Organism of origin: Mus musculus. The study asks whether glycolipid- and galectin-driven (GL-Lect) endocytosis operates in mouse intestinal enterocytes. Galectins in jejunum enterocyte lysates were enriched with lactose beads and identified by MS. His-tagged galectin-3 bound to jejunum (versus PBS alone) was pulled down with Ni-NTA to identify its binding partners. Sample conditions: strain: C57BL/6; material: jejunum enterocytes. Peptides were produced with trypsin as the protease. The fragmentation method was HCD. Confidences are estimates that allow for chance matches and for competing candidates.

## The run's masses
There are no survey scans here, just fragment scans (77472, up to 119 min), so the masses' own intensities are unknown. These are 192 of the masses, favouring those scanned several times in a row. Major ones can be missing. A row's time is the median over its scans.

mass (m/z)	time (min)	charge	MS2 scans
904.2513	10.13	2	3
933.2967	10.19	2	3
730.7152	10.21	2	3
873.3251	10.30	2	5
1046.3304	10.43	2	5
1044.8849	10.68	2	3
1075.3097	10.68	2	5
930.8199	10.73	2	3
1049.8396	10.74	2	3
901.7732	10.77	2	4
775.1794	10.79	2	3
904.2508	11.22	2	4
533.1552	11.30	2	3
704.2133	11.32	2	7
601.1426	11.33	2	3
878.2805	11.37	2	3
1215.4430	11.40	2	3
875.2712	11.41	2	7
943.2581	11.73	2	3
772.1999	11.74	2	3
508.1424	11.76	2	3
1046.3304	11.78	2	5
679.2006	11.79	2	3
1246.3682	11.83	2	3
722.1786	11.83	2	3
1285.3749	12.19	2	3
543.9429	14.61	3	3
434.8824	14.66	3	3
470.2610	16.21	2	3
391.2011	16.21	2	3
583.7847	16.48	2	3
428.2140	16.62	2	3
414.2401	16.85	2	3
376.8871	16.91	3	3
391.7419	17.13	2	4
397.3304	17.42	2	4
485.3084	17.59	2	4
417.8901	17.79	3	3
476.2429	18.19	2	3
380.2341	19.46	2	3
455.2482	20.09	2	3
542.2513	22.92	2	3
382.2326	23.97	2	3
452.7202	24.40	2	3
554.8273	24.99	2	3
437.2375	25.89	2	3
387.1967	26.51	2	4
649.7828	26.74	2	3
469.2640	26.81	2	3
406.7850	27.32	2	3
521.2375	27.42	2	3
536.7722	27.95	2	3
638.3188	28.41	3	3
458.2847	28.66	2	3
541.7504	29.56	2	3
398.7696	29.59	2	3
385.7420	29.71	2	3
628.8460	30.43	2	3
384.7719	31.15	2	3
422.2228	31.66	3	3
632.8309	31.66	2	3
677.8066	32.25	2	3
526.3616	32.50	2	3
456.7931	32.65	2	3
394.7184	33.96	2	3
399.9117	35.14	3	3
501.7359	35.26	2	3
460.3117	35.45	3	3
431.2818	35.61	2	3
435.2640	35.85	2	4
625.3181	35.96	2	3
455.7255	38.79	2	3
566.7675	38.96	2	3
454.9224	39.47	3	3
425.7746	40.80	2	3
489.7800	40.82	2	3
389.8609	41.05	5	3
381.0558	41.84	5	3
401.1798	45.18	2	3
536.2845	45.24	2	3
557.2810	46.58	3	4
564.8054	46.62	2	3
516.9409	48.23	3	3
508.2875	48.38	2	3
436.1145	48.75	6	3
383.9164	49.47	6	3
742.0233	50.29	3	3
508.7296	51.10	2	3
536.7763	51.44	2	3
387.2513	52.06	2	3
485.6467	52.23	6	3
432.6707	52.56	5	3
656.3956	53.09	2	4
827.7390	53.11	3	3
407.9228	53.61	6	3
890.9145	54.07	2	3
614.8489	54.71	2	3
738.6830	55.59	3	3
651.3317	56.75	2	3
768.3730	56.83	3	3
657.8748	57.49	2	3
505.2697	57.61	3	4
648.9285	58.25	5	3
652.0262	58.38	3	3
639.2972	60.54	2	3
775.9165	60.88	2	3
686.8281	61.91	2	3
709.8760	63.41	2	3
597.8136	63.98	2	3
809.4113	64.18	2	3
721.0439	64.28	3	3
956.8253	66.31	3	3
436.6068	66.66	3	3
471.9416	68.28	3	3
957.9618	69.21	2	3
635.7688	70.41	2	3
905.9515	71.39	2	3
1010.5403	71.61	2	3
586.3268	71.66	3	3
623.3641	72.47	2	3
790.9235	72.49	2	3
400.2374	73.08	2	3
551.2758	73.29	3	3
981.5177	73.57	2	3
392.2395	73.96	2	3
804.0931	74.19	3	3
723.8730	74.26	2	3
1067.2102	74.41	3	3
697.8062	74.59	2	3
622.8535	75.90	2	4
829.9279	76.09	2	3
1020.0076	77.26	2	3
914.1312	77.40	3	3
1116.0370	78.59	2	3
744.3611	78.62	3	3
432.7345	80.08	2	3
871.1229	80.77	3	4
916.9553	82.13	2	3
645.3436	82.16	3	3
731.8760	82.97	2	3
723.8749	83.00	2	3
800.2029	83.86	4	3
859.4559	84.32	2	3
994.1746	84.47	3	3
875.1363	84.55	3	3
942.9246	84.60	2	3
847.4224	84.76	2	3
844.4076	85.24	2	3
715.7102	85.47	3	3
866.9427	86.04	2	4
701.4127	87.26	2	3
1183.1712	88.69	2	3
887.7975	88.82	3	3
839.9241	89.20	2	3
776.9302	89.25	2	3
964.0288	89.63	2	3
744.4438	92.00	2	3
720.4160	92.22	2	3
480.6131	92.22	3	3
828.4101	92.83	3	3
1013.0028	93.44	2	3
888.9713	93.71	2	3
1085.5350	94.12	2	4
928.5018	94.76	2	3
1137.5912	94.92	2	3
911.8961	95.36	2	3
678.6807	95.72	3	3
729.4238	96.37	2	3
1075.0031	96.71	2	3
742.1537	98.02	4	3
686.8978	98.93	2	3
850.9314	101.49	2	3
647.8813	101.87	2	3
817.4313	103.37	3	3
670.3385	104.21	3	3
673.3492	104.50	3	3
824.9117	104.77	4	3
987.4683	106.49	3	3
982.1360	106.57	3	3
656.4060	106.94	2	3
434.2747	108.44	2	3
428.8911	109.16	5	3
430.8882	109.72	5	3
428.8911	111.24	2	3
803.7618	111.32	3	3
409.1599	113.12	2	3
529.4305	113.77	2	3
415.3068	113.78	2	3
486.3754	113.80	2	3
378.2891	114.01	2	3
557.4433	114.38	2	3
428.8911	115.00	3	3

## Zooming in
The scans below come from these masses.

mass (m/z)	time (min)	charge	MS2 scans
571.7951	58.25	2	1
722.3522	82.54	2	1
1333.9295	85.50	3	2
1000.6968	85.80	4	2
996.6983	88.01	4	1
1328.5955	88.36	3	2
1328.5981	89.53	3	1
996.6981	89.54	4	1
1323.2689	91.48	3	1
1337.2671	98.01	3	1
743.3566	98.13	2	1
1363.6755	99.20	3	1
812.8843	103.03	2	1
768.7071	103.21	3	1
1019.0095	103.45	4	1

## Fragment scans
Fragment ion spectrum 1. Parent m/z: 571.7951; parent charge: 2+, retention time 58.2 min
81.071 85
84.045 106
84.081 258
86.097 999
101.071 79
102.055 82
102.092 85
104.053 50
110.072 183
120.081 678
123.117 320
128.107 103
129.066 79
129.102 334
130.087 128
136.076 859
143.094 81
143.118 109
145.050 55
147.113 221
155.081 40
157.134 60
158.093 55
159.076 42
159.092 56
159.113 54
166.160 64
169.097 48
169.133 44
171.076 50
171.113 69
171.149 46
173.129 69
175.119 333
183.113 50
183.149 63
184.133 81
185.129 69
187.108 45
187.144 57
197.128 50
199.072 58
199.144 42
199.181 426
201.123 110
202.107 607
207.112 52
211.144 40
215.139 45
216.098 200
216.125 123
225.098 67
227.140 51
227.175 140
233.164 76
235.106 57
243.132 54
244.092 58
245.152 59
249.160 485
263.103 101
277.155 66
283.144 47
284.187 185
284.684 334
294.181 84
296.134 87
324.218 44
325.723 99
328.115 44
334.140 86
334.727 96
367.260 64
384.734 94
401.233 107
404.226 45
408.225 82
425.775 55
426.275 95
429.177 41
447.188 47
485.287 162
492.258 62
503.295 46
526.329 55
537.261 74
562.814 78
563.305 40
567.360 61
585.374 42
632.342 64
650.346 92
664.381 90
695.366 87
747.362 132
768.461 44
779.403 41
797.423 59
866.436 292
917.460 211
Proposed peptides:
#1 YISDQLFTR (prob. 0.99)
Ions assigned:
86.10 L/I immonium
136.08 Y immonium
120.08 F immonium
249.16 a2
175.12 y1
866.44 y7
84.05 Q-NH3 immonium
664.38 y5
101.07 Q immonium
277.16 b2
158.09 y1-NH3
779.40 y6

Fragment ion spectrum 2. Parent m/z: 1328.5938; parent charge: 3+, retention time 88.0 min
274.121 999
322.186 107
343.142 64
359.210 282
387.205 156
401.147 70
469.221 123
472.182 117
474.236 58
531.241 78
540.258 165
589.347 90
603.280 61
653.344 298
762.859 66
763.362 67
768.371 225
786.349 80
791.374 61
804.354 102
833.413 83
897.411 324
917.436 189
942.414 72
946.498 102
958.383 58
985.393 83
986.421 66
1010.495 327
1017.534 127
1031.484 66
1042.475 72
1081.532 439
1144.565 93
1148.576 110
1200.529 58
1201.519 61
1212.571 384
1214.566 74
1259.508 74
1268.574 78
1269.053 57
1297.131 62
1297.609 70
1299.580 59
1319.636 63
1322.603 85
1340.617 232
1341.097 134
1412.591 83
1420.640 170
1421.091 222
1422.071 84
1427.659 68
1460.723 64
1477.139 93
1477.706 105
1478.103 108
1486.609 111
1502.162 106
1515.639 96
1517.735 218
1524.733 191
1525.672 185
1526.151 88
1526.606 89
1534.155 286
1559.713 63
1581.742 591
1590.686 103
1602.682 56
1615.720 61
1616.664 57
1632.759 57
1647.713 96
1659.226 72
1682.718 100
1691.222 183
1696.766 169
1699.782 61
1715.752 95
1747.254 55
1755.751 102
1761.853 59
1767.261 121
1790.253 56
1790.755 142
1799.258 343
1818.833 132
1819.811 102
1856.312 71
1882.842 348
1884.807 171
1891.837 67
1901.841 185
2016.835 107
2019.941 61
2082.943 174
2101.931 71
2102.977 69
Proposed peptides:
#1 MAAISESNINLC[Carbamidomethyl]GSHC[Carbamidomethyl]GVSIGEDGPSQMALEDLAM[Oxidation]FR (prob. 0.99)
Ions assigned:
274.12 b3
1581.74 y14
1081.53 y9
1212.57 y10
1882.84 y17
1799.26 y33++
1010.50 y8
897.41 y7
653.34 y5
1534.16 y28++
359.21 a4
1340.62 y11
768.37 y6
1517.74 y14-CH4SO
1524.73 y13
917.44 b9
1901.84 b18
1525.67 y28-NH3++
1691.22 y31++
2082.94 y19
1884.81 b18-NH3
1696.77 y15
540.26 y4
387.21 b4
1790.76 y33-NH3++
1818.83 y17-CH4SO
1017.53 y9-CH4SO
469.22 y3
1148.58 y10-CH4SO
322.19 y2
1502.16 y28-CH4SO++
1590.69 y29++
946.50 y8-CH4SO
804.35 b8
1755.75 y32++
1682.72 y31-NH3++
1647.71 y30++
1477.14 y27++
1144.57 b11
589.35 y5-CH4SO
1322.60 p-H2O+++
833.41 y7-CH4SO
786.35 b8-H2O
1268.57 y23++
1042.48 b20-H2O++
942.41 b18-H2O++
2101.93 b20
1427.66 y12
763.36 y13++ iso1
1031.48 b10
762.86 y13++
986.42 b19-NH3++
1460.72 y13-CH4SO
791.37 y14++
603.28 b6
474.24 b5
1632.76 y15-CH4SO
1790.25 y33-H2O++
1747.25 y32-NH3++

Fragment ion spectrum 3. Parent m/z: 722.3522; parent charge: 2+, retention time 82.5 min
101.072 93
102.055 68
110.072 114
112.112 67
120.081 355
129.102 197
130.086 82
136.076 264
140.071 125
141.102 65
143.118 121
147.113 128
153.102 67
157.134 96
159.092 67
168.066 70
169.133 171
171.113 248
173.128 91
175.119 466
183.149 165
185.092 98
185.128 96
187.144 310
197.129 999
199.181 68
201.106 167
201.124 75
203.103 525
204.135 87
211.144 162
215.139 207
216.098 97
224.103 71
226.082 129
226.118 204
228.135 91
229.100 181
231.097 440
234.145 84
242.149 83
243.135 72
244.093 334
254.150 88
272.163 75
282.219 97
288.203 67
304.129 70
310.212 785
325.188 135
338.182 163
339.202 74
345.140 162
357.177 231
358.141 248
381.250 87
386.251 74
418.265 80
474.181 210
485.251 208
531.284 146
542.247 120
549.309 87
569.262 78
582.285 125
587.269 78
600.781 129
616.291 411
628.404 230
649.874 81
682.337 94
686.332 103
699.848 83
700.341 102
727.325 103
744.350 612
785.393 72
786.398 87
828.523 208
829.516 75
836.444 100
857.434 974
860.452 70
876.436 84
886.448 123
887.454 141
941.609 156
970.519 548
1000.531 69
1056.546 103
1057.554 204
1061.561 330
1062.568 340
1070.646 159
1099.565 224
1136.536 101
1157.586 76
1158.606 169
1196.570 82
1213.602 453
Proposed peptides:
#1 TENELLQMFYR (prob. 0.99)
Ions assigned:
857.43 y6
744.35 y5
970.52 y7
203.10 a2
175.12 y1
1213.60 y9
231.10 b2
616.29 y4
120.08 F immonium
136.08 Y immonium
357.18 int NEL
1099.57 y8
474.18 b4
485.25 y3
338.18 y2
345.14 b3
727.33 y5-NH3
682.34 b6-H2O
101.07 Q immonium
1196.57 y9-NH3
569.26 b5-H2O
587.27 b5
102.06 E immonium

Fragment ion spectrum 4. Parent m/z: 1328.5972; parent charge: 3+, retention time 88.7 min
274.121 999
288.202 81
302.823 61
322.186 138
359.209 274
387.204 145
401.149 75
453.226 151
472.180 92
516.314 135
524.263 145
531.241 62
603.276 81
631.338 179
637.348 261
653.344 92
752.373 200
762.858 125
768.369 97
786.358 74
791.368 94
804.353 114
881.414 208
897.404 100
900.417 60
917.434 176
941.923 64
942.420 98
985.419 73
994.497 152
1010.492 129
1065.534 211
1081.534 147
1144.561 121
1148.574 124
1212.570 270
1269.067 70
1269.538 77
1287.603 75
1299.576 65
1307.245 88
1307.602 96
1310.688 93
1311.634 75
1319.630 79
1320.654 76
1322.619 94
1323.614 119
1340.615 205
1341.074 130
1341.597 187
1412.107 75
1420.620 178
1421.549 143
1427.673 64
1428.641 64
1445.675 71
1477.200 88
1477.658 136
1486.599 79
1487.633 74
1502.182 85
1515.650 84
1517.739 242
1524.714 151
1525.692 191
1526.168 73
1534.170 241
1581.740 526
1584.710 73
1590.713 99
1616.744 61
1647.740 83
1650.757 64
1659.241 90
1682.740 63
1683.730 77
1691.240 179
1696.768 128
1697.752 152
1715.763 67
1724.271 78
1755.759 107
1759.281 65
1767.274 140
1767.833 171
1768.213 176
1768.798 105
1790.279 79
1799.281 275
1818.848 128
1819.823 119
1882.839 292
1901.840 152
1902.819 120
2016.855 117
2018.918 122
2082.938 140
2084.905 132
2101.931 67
Same precursor as scan 2. A modification may sit on another residue here, which would move the fragments between the two sites. Shared peaks include that scan's y17, y19, y28++, y29++, y30++, y31++, y32++ and y33++.
Proposed peptides:
#1 MAAISESNINLC[Carbamidomethyl]GSHC[Carbamidomethyl]GVSIGEDGPSQM[Oxidation]ALEDLAMFR (prob. 0.98)
Ions assigned:
274.12 b3
1581.74 y14
1882.84 y17
1799.28 y33++
359.21 a4
1212.57 y10
637.35 y5
1517.74 y14-CH4SO
1534.17 y28++
1065.53 y9
881.41 y7
1340.62 y11
752.37 y6
1691.24 y31++
1420.62 y26++
917.43 b9
994.50 y8
1901.84 b18
453.23 y3
1524.71 y13
524.26 y4
387.20 b4
2082.94 y19
1767.27 y33-CH4SO++
322.19 y2
2084.91 b20-NH3
1696.77 y15
762.86 y13++
1148.57 y10-CH4SO
1144.56 b11
1323.61 y11-NH3
804.35 b8
1755.76 y32++
1590.71 y29++
942.42 b18-H2O++
791.37 y14++
1322.62 y11-H2O
1659.24 y31-CH4SO++
1647.74 y30++
603.28 b6
1790.28 y33-H2O++
1412.11 y26-NH3++
2101.93 b20
941.92 y17++
1427.67 y12
1682.74 y31-NH3++
900.42 b9-NH3

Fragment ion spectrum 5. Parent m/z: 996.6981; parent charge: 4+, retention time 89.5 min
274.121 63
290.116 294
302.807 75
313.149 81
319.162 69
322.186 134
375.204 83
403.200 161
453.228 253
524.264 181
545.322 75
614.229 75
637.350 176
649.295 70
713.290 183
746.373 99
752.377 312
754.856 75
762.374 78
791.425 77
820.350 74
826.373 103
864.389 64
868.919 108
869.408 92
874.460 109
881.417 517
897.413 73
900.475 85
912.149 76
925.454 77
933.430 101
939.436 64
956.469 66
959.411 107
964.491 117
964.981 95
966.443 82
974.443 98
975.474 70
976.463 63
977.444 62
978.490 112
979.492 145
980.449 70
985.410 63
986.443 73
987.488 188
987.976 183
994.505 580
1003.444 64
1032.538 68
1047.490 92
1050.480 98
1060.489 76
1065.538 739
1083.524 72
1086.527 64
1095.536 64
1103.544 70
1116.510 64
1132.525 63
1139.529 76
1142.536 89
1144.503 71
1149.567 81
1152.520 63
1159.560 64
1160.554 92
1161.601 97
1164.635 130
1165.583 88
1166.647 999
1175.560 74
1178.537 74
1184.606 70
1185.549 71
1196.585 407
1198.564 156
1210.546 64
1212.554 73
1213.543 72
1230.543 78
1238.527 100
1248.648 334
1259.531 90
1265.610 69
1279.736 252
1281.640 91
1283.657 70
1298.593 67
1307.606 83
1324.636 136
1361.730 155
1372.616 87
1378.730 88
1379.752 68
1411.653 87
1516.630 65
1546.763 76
The same neutral mass as scan 4, at another charge. A modification may sit on another residue here, which would move the fragments between the two sites. Recurring here: that scan's y2, y3, y4, y5, y6, y7, y8 and y9.
Proposed peptides:
#1 M[Oxidation]AAISESNINLC[Carbamidomethyl]GSHC[Carbamidomethyl]GVSIGEDGPSQMALEDLAMFR (prob. 0.99)
Ions assigned:
1065.54 y9
994.51 y8
881.42 y7
1196.59 y10
752.38 y6
290.12 b3
453.23 y3
524.26 y4
637.35 y5
403.20 b4
1324.64 y11
322.19 y2
959.41 b18++
933.43 b9
1238.53 b24++
1050.48 b20-H2O++
1047.49 b10
1160.55 b11
1142.54 b11-H2O
1411.65 y12
1307.61 y11-NH3
375.20 a4
313.15 int PSQ
754.86 y13++
820.35 b8
1083.52 y20++
864.39 y7-NH3
1152.52 b22++

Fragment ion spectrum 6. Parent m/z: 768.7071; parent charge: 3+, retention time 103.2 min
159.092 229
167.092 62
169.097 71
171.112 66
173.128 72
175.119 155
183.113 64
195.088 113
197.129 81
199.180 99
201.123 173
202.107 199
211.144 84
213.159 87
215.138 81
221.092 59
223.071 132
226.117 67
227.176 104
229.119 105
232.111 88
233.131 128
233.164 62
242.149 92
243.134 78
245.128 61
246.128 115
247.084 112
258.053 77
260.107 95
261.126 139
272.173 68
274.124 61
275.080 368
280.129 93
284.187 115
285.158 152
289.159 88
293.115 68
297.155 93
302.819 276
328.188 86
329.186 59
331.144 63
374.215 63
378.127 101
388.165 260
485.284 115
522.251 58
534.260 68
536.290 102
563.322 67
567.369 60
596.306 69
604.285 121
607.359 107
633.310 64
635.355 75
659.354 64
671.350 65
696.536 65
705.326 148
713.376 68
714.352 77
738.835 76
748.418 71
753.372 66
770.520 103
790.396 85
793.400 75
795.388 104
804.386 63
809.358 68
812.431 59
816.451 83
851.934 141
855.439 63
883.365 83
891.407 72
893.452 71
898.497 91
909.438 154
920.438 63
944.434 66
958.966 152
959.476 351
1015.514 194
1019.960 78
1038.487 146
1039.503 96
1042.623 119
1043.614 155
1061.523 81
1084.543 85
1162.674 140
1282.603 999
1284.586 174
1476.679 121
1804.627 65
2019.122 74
Proposed peptides:
#1 NC[Carbamidomethyl]LVDLLGHPFFWTWENR (prob. 0.99)
Ions assigned:
1282.60 y9
275.08 b2
388.17 b3
159.09 W immonium
1015.51 y16++
175.12 y1
909.44 y14++
958.97 y15++
705.33 y5
1038.49 y7
851.93 y13++
1476.68 y11
604.29 y4
247.08 a2
795.39 y12++
289.16 y2
328.19 int LVD
258.05 b2-NH3
738.84 y11++
891.41 y6

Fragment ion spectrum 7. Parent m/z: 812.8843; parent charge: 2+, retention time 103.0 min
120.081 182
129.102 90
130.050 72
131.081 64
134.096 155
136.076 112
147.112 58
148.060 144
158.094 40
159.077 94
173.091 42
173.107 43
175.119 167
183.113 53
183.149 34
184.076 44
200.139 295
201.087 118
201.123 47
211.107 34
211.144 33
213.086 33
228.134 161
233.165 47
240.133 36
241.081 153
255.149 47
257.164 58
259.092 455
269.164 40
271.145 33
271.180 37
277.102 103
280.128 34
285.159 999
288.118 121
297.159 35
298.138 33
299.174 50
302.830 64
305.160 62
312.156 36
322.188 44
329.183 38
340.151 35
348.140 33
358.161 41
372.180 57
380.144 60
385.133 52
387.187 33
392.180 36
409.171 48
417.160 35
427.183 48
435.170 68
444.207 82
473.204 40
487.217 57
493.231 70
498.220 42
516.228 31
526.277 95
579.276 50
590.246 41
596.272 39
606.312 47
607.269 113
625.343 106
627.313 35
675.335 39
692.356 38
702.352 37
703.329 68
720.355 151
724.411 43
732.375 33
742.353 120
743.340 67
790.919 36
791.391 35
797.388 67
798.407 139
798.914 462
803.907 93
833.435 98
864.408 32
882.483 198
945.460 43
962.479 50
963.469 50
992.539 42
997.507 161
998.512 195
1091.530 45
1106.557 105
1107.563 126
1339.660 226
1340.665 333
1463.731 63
Proposed peptides:
#1 NITDYLIEEVSAEE (prob. 0.99)
Ions assigned:
259.09 y2-H2O
200.14 a2
228.13 b2
720.36 b6
148.06 y1
288.12 int SAE
607.27 b5
136.08 Y immonium
277.10 y2
833.44 b7
444.21 b4
130.05 y1-H2O
493.23 int ITDY
435.17 y4
703.33 b6-NH3
380.14 int TDY
579.28 a5
962.48 b8
427.18 b4-NH3
1091.53 b9
945.46 b8-NH3
590.25 b5-NH3
358.16 int EEV
692.36 a6
329.18 b3
702.35 b6-H2O
312.16 b3-NH3
392.18 int DYL
417.16 y4-H2O
340.15 int EEV-H2O
211.11 b2-NH3
387.19 int EVSA
348.14 y3
516.23 y5-H2O

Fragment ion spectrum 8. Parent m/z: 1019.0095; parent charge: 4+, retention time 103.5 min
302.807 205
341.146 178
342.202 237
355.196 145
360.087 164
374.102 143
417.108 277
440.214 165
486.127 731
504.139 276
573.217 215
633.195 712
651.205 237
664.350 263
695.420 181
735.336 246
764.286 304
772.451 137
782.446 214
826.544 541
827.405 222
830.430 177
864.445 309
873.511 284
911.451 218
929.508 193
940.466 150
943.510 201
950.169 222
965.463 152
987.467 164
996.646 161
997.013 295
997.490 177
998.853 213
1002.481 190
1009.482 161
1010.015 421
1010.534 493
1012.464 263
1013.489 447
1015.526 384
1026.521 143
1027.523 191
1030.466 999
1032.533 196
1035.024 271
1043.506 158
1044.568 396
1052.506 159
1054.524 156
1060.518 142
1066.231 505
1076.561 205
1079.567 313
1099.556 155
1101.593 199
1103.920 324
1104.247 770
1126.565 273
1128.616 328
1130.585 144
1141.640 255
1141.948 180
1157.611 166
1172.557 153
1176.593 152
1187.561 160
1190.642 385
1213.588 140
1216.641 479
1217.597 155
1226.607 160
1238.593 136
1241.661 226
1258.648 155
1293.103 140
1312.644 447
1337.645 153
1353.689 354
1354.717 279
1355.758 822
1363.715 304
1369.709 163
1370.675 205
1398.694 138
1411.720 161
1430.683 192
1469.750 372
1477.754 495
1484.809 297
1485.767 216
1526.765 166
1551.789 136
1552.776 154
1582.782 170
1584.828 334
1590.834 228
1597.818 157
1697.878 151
Proposed peptides:
#1 C[Pyro-carbamidomethyl]SEGSFLLTTFPRPVTVEPMDQLDDEEGLPEKLVIK (prob. 0.40)
#2 something else (prob. 0.60)
Ions assigned:
1104.25 y29+++ iso1
486.13 b5-H2O
633.20 b6-H2O
826.54 y7
1066.23 y28+++
1190.64 y31+++
1103.92 y29+++
764.29 b7
1484.81 y13
417.11 b4
504.14 b5
1035.02 y18++
651.21 b6
998.85 y26+++
1032.53 y27+++
360.09 b3
996.65 y9
1099.56 y19++
355.20 int PEK
1026.52 y18-NH3++
1238.59 b22++

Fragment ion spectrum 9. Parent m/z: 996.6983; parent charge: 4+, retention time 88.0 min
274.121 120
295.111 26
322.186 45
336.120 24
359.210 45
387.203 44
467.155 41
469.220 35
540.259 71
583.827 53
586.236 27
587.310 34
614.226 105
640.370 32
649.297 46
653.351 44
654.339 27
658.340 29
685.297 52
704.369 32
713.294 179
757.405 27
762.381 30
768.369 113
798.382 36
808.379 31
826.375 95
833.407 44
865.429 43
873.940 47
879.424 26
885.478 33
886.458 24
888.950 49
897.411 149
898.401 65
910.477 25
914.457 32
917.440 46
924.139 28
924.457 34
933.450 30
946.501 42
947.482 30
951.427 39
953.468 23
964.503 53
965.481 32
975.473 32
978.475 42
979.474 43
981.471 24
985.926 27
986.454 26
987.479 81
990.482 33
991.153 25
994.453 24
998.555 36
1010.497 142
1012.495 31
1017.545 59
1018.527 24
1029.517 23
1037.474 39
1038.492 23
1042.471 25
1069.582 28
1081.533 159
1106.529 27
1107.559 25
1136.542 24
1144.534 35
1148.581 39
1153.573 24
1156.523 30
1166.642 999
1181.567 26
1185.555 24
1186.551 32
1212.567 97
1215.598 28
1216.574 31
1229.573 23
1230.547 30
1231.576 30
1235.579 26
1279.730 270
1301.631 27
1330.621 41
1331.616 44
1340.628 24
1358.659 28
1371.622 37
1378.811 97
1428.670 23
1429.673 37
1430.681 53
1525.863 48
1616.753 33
The same neutral mass as scan 2, at another charge and at about the same time. Shared peaks include scan 2's y4, y5, y6, y7, y8, y9, y10 and y11.
Proposed peptides:
#1 MAAISESNINLC[Carbamidomethyl]GSHC[Carbamidomethyl]GVSIGEDGPSQMALEDLAM[Oxidation]FR (prob. 0.90)
Ions assigned:
1081.53 y9
897.41 y7
1010.50 y8
274.12 b3
768.37 y6
1212.57 y10
540.26 y4
917.44 b9
322.19 y2
359.21 a4
387.20 b4
653.35 y5
946.50 y8-CH4SO
951.43 b18++
1148.58 y10-CH4SO
469.22 y3
704.37 y6-CH4SO
1230.55 b24++
985.93 b19-H2O++
1042.47 b20-H2O++
1340.63 y11
Another precursor seems to contribute: GDFM[Oxidation]FVIPALQVAHFQR (2+, m/z 996.51): b5 614.23, y5 658.34, b6 713.29, y6 757.41, b7 826.38, y8 998.56, y9 1069.58, b10 1107.56, y10 1166.64, y11 1279.73, y13 1525.86

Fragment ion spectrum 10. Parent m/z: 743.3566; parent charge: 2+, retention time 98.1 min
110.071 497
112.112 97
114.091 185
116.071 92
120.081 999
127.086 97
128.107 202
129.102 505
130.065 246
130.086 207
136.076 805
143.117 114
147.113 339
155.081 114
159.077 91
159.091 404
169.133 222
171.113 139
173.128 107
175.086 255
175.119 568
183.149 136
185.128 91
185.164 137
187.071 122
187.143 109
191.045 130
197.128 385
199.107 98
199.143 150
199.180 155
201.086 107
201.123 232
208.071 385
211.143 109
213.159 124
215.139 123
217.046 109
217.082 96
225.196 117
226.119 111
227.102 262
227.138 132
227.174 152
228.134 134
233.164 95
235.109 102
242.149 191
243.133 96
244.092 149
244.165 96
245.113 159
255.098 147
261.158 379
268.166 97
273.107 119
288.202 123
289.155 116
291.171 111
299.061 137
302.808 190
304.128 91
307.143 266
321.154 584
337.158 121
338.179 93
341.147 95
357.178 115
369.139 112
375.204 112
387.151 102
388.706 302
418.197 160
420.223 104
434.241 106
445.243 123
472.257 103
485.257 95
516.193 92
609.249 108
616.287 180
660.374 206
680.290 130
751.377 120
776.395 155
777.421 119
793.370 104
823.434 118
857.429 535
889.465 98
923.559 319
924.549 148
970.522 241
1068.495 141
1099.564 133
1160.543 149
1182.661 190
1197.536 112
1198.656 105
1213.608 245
Relative to scan 3, the neutral mass is about 42.01 Da heavier. The peaks in common include that scan's y1, y2, y3, y4, y6, y7, y8 and y9. Moved by the same mass: that scan's b2 to 273.11, b3 to 387.15, b4 to 516.19.
Proposed peptides:
#1 [Acetyl]-TENELLQMFYR (prob. 0.85)
#2 something else (prob. 0.15)
Ions assigned:
120.08 F immonium
136.08 Y immonium
321.15 y2-NH3
175.12 y1
857.43 y6
1213.61 y9
970.52 y7
616.29 y4
245.11 a2
255.10 b2-H2O
1099.56 y8
273.11 b2
357.18 int NEL
369.14 b3-H2O
387.15 b3
485.26 y3
338.18 y2
116.07 a1
516.19 b4

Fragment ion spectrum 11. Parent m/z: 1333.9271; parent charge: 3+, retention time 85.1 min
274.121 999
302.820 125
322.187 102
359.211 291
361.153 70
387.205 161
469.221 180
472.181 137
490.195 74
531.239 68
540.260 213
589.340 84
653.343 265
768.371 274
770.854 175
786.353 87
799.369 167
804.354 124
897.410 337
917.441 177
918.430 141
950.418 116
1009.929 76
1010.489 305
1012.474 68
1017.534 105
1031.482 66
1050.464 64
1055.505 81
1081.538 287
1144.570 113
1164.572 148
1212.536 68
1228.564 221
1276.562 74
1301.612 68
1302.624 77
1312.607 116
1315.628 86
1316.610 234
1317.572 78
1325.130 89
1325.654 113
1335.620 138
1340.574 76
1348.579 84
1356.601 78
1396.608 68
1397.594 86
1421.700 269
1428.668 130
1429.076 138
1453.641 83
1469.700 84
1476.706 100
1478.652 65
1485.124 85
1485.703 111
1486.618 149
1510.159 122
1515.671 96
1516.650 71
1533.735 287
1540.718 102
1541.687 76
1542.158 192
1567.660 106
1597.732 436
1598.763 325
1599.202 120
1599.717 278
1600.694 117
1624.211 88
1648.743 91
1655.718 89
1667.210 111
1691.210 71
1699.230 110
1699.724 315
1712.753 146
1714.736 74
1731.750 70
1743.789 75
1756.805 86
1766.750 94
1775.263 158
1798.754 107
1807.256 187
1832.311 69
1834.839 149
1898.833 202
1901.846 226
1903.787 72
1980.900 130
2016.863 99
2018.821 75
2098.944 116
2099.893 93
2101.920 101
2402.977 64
Relative to scan 4, this peptide measures about 15.99 Da heavier. Shared peaks include that scan's b3, b4, b8, b9, b11, b18, b20 and y2. Moved by the same mass: scan 4's y3 to 469.22, y4 to 540.26, y5 to 653.34, y6 to 768.37, y7 to 897.41.
Proposed peptides:
#1 MAAISESNINLC[Carbamidomethyl]GSHC[Carbamidomethyl]GVSIGEDGPSQM[Oxidation]ALEDLAM[Oxidation]FR (prob. 0.99)
Ions assigned:
274.12 b3
1597.73 y14
897.41 y7
1699.72 y31++ iso1
1010.49 y8
359.21 a4
1081.54 y9
1533.74 y14-CH4SO
768.37 y6
653.34 y5
1901.85 b18
1228.56 y10
540.26 y4
1898.83 y17
1542.16 y28++
1807.26 y33++
469.22 y3
917.44 b9
770.85 y13++
799.37 y14++
387.21 b4
1486.62 b29-H2O++
1164.57 y10-CH4SO
1712.75 y15
804.35 b8
1510.16 y28-CH4SO++
2098.94 y19
1144.57 b11
1699.23 y31++
1798.75 y33-NH3++
1017.53 y9-CH4SO
322.19 y2
1540.72 y13
2101.92 b20
1476.71 y13-CH4SO
1655.72 y30++
786.35 b8-H2O
1485.12 y27++
589.34 y5-CH4SO
1348.58 y25++
1276.56 y23++
1031.48 b10

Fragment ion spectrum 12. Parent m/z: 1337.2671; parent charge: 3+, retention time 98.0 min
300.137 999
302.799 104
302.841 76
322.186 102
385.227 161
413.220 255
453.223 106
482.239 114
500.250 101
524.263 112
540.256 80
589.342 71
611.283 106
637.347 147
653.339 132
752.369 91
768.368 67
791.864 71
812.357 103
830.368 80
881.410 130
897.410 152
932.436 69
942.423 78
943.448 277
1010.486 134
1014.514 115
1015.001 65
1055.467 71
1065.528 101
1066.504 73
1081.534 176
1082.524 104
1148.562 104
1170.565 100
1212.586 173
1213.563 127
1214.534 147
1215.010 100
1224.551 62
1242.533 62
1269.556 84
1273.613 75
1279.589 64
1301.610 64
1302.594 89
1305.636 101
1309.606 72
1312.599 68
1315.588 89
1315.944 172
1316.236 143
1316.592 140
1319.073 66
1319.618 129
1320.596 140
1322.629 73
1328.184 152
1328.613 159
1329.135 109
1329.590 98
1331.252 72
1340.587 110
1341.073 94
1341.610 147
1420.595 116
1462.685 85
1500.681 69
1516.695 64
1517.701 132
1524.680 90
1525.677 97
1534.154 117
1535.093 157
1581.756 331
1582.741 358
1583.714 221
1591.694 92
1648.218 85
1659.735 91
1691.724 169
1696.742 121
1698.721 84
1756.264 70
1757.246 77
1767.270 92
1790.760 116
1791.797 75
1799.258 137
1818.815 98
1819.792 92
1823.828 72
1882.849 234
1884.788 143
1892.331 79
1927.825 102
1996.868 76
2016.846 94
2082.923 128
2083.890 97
Compared with scan 11, this peptide measures about 10.02 Da heavier. Recurring here: that scan's y2, y4, y5, y6, y7, y8 and y9.
Proposed peptides:
#1 [Delta:H(2)C(2)]-MAAISESNINLC[Carbamidomethyl]GSHC[Carbamidomethyl]GVSIGEDGPSQMALEDLAM[Oxidation]FR (prob. 0.75)
#2 [Delta:H(2)C(2)]-MAAISESNINLC[Carbamidomethyl]GSHC[Carbamidomethyl]GVSIGEDGPSQM[Oxidation]ALEDLAMFR (prob. 0.10)
#3 something else (prob. 0.15)
Too few site-determining ions to place the modification firmly.
Ions assigned (top candidate):
300.14 b3
1581.76 y14
943.45 b9
413.22 b4
1882.85 y17
1081.53 y9
1212.59 y10
385.23 a4
897.41 y7
1799.26 y33++
1010.49 y8
653.34 y5
2082.92 y19
1696.74 y15
1534.15 y28++
1420.60 y26++
1790.76 y33-NH3++
482.24 b5-H2O
1340.59 y25++
611.28 b6-H2O
1148.56 y10-CH4SO
1082.52 y20-H2O++
812.36 b8-H2O
322.19 y2
1927.83 b18
500.25 b5
1215.01 b23++
1170.57 b11
1818.82 y17-CH4SO
1525.68 y28-NH3++
1767.27 y33-CH4SO++
1524.68 y13
540.26 y4
830.37 b8
1996.87 b19-H2O
1322.63 y11-H2O
1331.25 p-H2O+++
1055.47 b20-H2O++
589.34 y5-CH4SO
1312.60 b12-H2O
768.37 y6

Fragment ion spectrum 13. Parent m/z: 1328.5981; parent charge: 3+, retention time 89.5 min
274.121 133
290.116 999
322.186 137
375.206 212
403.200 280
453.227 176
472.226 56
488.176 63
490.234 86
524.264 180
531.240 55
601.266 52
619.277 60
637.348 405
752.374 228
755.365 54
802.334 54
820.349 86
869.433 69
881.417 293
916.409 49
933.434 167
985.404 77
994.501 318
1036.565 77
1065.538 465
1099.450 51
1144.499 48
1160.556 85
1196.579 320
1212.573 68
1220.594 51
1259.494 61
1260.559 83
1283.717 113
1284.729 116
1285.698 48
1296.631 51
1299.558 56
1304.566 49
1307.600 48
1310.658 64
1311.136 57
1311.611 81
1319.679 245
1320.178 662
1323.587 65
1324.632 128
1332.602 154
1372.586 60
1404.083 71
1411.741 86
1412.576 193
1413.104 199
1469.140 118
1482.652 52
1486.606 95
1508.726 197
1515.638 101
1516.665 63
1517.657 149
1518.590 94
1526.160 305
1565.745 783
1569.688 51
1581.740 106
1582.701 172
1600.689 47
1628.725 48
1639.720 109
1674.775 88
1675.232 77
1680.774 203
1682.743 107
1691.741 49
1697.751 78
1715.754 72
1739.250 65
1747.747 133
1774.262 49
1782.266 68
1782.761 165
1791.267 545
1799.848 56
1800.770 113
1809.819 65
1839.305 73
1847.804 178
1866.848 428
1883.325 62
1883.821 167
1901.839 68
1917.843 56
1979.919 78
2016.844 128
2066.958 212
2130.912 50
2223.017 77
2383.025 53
Same precursor as scan 4. A modification may sit on another residue here, which would move the fragments between the two sites. Recurring here: scan 4's y2, y3, y4, y5, y6, y7, y8 and y9.
Proposed peptides:
#1 M[Oxidation]AAISESNINLC[Carbamidomethyl]GSHC[Carbamidomethyl]GVSIGEDGPSQMALEDLAMFR (prob. 0.99)
Ions assigned:
290.12 b3
1565.75 y14
1791.27 y33++
1065.54 y9
1866.85 y17
637.35 y5
1196.58 y10
994.50 y8
1526.16 y28++
881.42 y7
403.20 b4
752.37 y6
375.21 a4
2066.96 y19
1680.77 y15
1508.73 y13
524.26 y4
1847.80 y34++
453.23 y3
1582.70 y29++
933.43 b9
1883.82 y35++ iso1
1782.76 y33-NH3++
1332.60 y25++
1517.66 y28-NH3++
322.19 y2
274.12 int LC[Carbamidomethyl]
1747.75 y32++
1324.63 y11
1469.14 y27++
1800.77 b17-H2O
1639.72 y30++
820.35 b8
490.23 b5
1160.56 b11
1260.56 y23++
1979.92 y18
2223.02 y21
1839.31 y34-NH3++
1404.08 y26-NH3++
869.43 b9-CH4SO
1782.27 y33-H2O++
1323.59 y25-H2O++
1739.25 y32-NH3++
1809.82 y16
1883.33 y35++
619.28 b6
1917.84 b18
472.23 b5-H2O
802.33 b8-H2O
601.27 b6-H2O
916.41 b9-NH3
1307.60 y11-NH3

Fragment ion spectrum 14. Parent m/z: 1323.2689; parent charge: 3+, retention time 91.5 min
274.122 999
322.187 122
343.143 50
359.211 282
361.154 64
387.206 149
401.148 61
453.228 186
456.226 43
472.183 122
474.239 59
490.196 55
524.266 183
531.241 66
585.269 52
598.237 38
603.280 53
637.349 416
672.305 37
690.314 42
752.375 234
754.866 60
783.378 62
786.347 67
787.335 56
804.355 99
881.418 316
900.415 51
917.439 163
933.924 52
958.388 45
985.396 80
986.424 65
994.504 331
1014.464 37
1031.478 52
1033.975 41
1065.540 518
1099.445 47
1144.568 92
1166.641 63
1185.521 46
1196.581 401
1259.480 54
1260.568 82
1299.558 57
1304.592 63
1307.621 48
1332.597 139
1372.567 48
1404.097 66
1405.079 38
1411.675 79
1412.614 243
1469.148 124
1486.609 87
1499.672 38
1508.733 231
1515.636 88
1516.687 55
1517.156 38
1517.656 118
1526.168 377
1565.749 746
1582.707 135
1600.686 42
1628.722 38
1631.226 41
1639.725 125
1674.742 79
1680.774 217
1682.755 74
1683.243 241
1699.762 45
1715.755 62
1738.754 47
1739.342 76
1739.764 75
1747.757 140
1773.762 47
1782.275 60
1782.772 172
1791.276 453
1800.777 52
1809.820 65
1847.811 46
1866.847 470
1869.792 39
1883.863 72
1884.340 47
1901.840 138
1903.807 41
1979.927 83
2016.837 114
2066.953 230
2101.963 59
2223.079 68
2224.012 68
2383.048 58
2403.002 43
Relative to scan 2, the neutral mass is about 15.97 Da lighter. The peaks in common include scan 2's b6, b8, b9, b10, b11, b18, b20 and y2. Shifted by that mass: scan 2's y7 to 881.42, y8 to 994.50, y9 to 1065.54, y10 to 1196.58, y12 to 1411.68.
Proposed peptides:
#1 MAAISESNINLC[Carbamidomethyl]GSHC[Carbamidomethyl]GVSIGEDGPSQMALEDLAMFR (prob. 0.99)
Ions assigned:
274.12 b3
1565.75 y14
1065.54 y9
1866.85 y17
1791.28 y33++
637.35 y5
1196.58 y10
1526.17 y28++
994.50 y8
881.42 y7
359.21 a4
1412.61 y26++
1683.24 y31++
752.38 y6
1508.73 y13
2066.95 y19
1680.77 y15
453.23 y3
524.27 y4
1782.77 y33-NH3++
917.44 b9
387.21 b4
1747.76 y32++
1332.60 y25++
1901.84 b18
1582.71 y29++
1639.73 y30++
1469.15 y27++
322.19 y2
1517.66 y28-NH3++
804.36 b8
1144.57 b11
1979.93 y18
1260.57 y23++
1411.68 y12
1674.74 y31-NH3++
786.35 b8-H2O
1404.10 y26-NH3++
1809.82 y16
986.42 b19-NH3++
1304.59 b12
783.38 y14++
754.87 y13++
1782.28 y33-H2O++
474.24 b5
2101.96 b20
2383.05 y22
787.34 b8-NH3
603.28 b6
1031.48 b10
933.92 y17++
585.27 b6-H2O
900.42 b9-NH3
1307.62 y11-NH3
1738.75 y32-H2O++
1847.81 y34++
456.23 b5-H2O
2403.00 b23
690.31 b7
1631.23 y30-NH3++
1033.98 y19++
1517.16 y28-H2O++
1014.46 b10-NH3
672.31 b7-H2O

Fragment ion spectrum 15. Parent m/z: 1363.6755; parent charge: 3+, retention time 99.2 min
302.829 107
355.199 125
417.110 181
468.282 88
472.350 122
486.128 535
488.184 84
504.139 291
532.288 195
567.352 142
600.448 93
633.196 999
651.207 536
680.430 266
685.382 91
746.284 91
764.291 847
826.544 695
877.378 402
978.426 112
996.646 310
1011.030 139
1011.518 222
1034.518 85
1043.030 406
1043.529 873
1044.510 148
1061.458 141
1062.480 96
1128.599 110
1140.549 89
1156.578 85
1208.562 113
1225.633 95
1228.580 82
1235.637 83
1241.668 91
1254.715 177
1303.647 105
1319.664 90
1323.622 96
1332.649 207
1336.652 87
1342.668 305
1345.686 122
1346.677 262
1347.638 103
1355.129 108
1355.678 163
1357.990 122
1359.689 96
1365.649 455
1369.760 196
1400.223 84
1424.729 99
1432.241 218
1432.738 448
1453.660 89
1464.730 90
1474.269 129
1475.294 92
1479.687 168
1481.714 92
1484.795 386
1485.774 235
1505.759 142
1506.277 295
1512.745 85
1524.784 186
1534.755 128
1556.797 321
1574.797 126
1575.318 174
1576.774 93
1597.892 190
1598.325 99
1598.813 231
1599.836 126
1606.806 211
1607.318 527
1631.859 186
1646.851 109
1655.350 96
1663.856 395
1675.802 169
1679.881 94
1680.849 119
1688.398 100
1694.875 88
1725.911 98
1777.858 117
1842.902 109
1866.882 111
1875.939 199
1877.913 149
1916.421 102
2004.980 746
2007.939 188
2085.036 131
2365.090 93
Proposed peptides:
#1 C[Pyro-carbamidomethyl]SEGSFLLTTFPRPVTVEPM[Oxidation]DQLDDEEGLPEKLVIK (prob. 0.65)
#2 C[Pyro-carbamidomethyl]SEGSFLLTTFPRPVTVEP[Oxidation]MDQLDDEEGLPEKLVIK (prob. 0.05)
#3 something else (prob. 0.30)
Too few site-determining ions to place the modification firmly.
Ions assigned (top candidate):
633.20 b6-H2O
1043.53 y18++ iso1
764.29 b7
2004.98 b18
826.54 y7
651.21 b6
486.13 b5-H2O
1607.32 y28++ iso1
1432.74 y25++ iso1
1043.03 y18++
877.38 b8
1484.80 y13
996.65 y9
504.14 b5
1598.81 y28-NH3++ iso1
1432.24 y25++
1606.81 y28++
1875.94 b17
1369.76 y12
1597.89 y14
417.11 b4
1254.72 y11
1675.80 b15
1479.69 b13
1505.76 y26++
567.35 int PEKLV
1061.46 b10-H2O
1011.03 y18-CH4SO++
2085.04 y18
355.20 int PEK
1357.99 p-NH3+++
472.35 y4
978.43 b9
1598.33 y28-NH3++
1725.91 y15
1576.77 b14
600.45 y5
685.38 y12++
746.28 b7-H2O
468.28 int LPEK
1034.52 y18-NH3++
488.18 int PM[Oxidation]DQ

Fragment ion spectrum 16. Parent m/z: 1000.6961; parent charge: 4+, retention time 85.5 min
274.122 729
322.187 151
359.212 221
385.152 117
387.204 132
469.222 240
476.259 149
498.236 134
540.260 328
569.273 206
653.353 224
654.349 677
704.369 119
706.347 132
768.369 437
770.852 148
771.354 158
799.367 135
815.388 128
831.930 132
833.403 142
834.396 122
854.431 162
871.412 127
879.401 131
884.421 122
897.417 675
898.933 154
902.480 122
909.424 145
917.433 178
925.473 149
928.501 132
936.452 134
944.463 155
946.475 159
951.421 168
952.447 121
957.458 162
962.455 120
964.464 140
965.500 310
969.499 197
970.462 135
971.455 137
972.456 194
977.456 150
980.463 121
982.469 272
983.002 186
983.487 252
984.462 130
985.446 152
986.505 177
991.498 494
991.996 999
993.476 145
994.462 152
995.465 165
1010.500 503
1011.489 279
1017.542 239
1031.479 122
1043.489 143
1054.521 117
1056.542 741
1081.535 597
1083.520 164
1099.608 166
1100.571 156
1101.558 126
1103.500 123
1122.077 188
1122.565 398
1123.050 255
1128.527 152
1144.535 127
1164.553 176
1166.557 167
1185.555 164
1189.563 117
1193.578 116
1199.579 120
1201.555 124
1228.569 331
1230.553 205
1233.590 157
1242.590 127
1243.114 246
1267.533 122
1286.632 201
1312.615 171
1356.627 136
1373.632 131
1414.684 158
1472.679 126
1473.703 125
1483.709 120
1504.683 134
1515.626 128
Same neutral mass as scan 11, in a different charge state and at about the same time. Recurring here: that scan's y5, y6, y7, y8, y9, y10, y13++ and y14++.
Proposed peptides:
#1 MAAISESNINLC[Carbamidomethyl]GSHC[Carbamidomethyl]GVSIGEDGPSQM[Oxidation]ALEDLAM[Oxidation]FR (prob. 0.90)
Ions assigned:
274.12 b3
897.42 y7
1081.54 y9
1010.50 y8
768.37 y6
1228.57 y10
540.26 y4
469.22 y3
1017.54 y9-CH4SO
653.35 y5
359.21 a4
917.43 b9
951.42 b18++
771.35 y13++ iso1
322.19 y2
476.26 y4-CH4SO
770.85 y13++
993.48 y8-NH3
1356.63 y11
799.37 y14++
387.20 b4
879.40 y7-H2O
1031.48 b10
704.37 y6-CH4SO

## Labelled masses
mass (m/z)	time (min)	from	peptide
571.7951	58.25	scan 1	YISDQLFTR
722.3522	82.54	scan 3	TENELLQMFYR
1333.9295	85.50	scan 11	MAAISESNINLC[Carbamidomethyl]GSHC[Carbamidomethyl]GVSIGEDGPSQM[Oxidation]ALEDLAM[Oxidation]FR
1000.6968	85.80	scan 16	MAAISESNINLC[Carbamidomethyl]GSHC[Carbamidomethyl]GVSIGEDGPSQM[Oxidation]ALEDLAM[Oxidation]FR
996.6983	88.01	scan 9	MAAISESNINLC[Carbamidomethyl]GSHC[Carbamidomethyl]GVSIGEDGPSQMALEDLAM[Oxidation]FR
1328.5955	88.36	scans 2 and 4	MAAISESNINLC[Carbamidomethyl]GSHC[Carbamidomethyl]GVSIGEDGPSQMALEDLAM[Oxidation]FR
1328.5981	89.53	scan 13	M[Oxidation]AAISESNINLC[Carbamidomethyl]GSHC[Carbamidomethyl]GVSIGEDGPSQMALEDLAMFR
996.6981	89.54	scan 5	M[Oxidation]AAISESNINLC[Carbamidomethyl]GSHC[Carbamidomethyl]GVSIGEDGPSQMALEDLAMFR
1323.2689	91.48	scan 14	MAAISESNINLC[Carbamidomethyl]GSHC[Carbamidomethyl]GVSIGEDGPSQMALEDLAMFR
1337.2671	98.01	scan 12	[Delta:H(2)C(2)]-MAAISESNINLC[Carbamidomethyl]GSHC[Carbamidomethyl]GVSIGEDGPSQMALEDLAM[Oxidation]FR (site uncertain)
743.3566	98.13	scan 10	[Acetyl]-TENELLQMFYR
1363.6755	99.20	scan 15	C[Pyro-carbamidomethyl]SEGSFLLTTFPRPVTVEPM[Oxidation]DQLDDEEGLPEKLVIK (uncertain)
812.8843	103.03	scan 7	NITDYLIEEVSAEE
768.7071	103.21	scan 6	NC[Carbamidomethyl]LVDLLGHPFFWTWENR
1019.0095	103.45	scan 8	C[Pyro-carbamidomethyl]SEGSFLLTTFPRPVTVEPMDQLDDEEGLPEKLVIK (only a guess)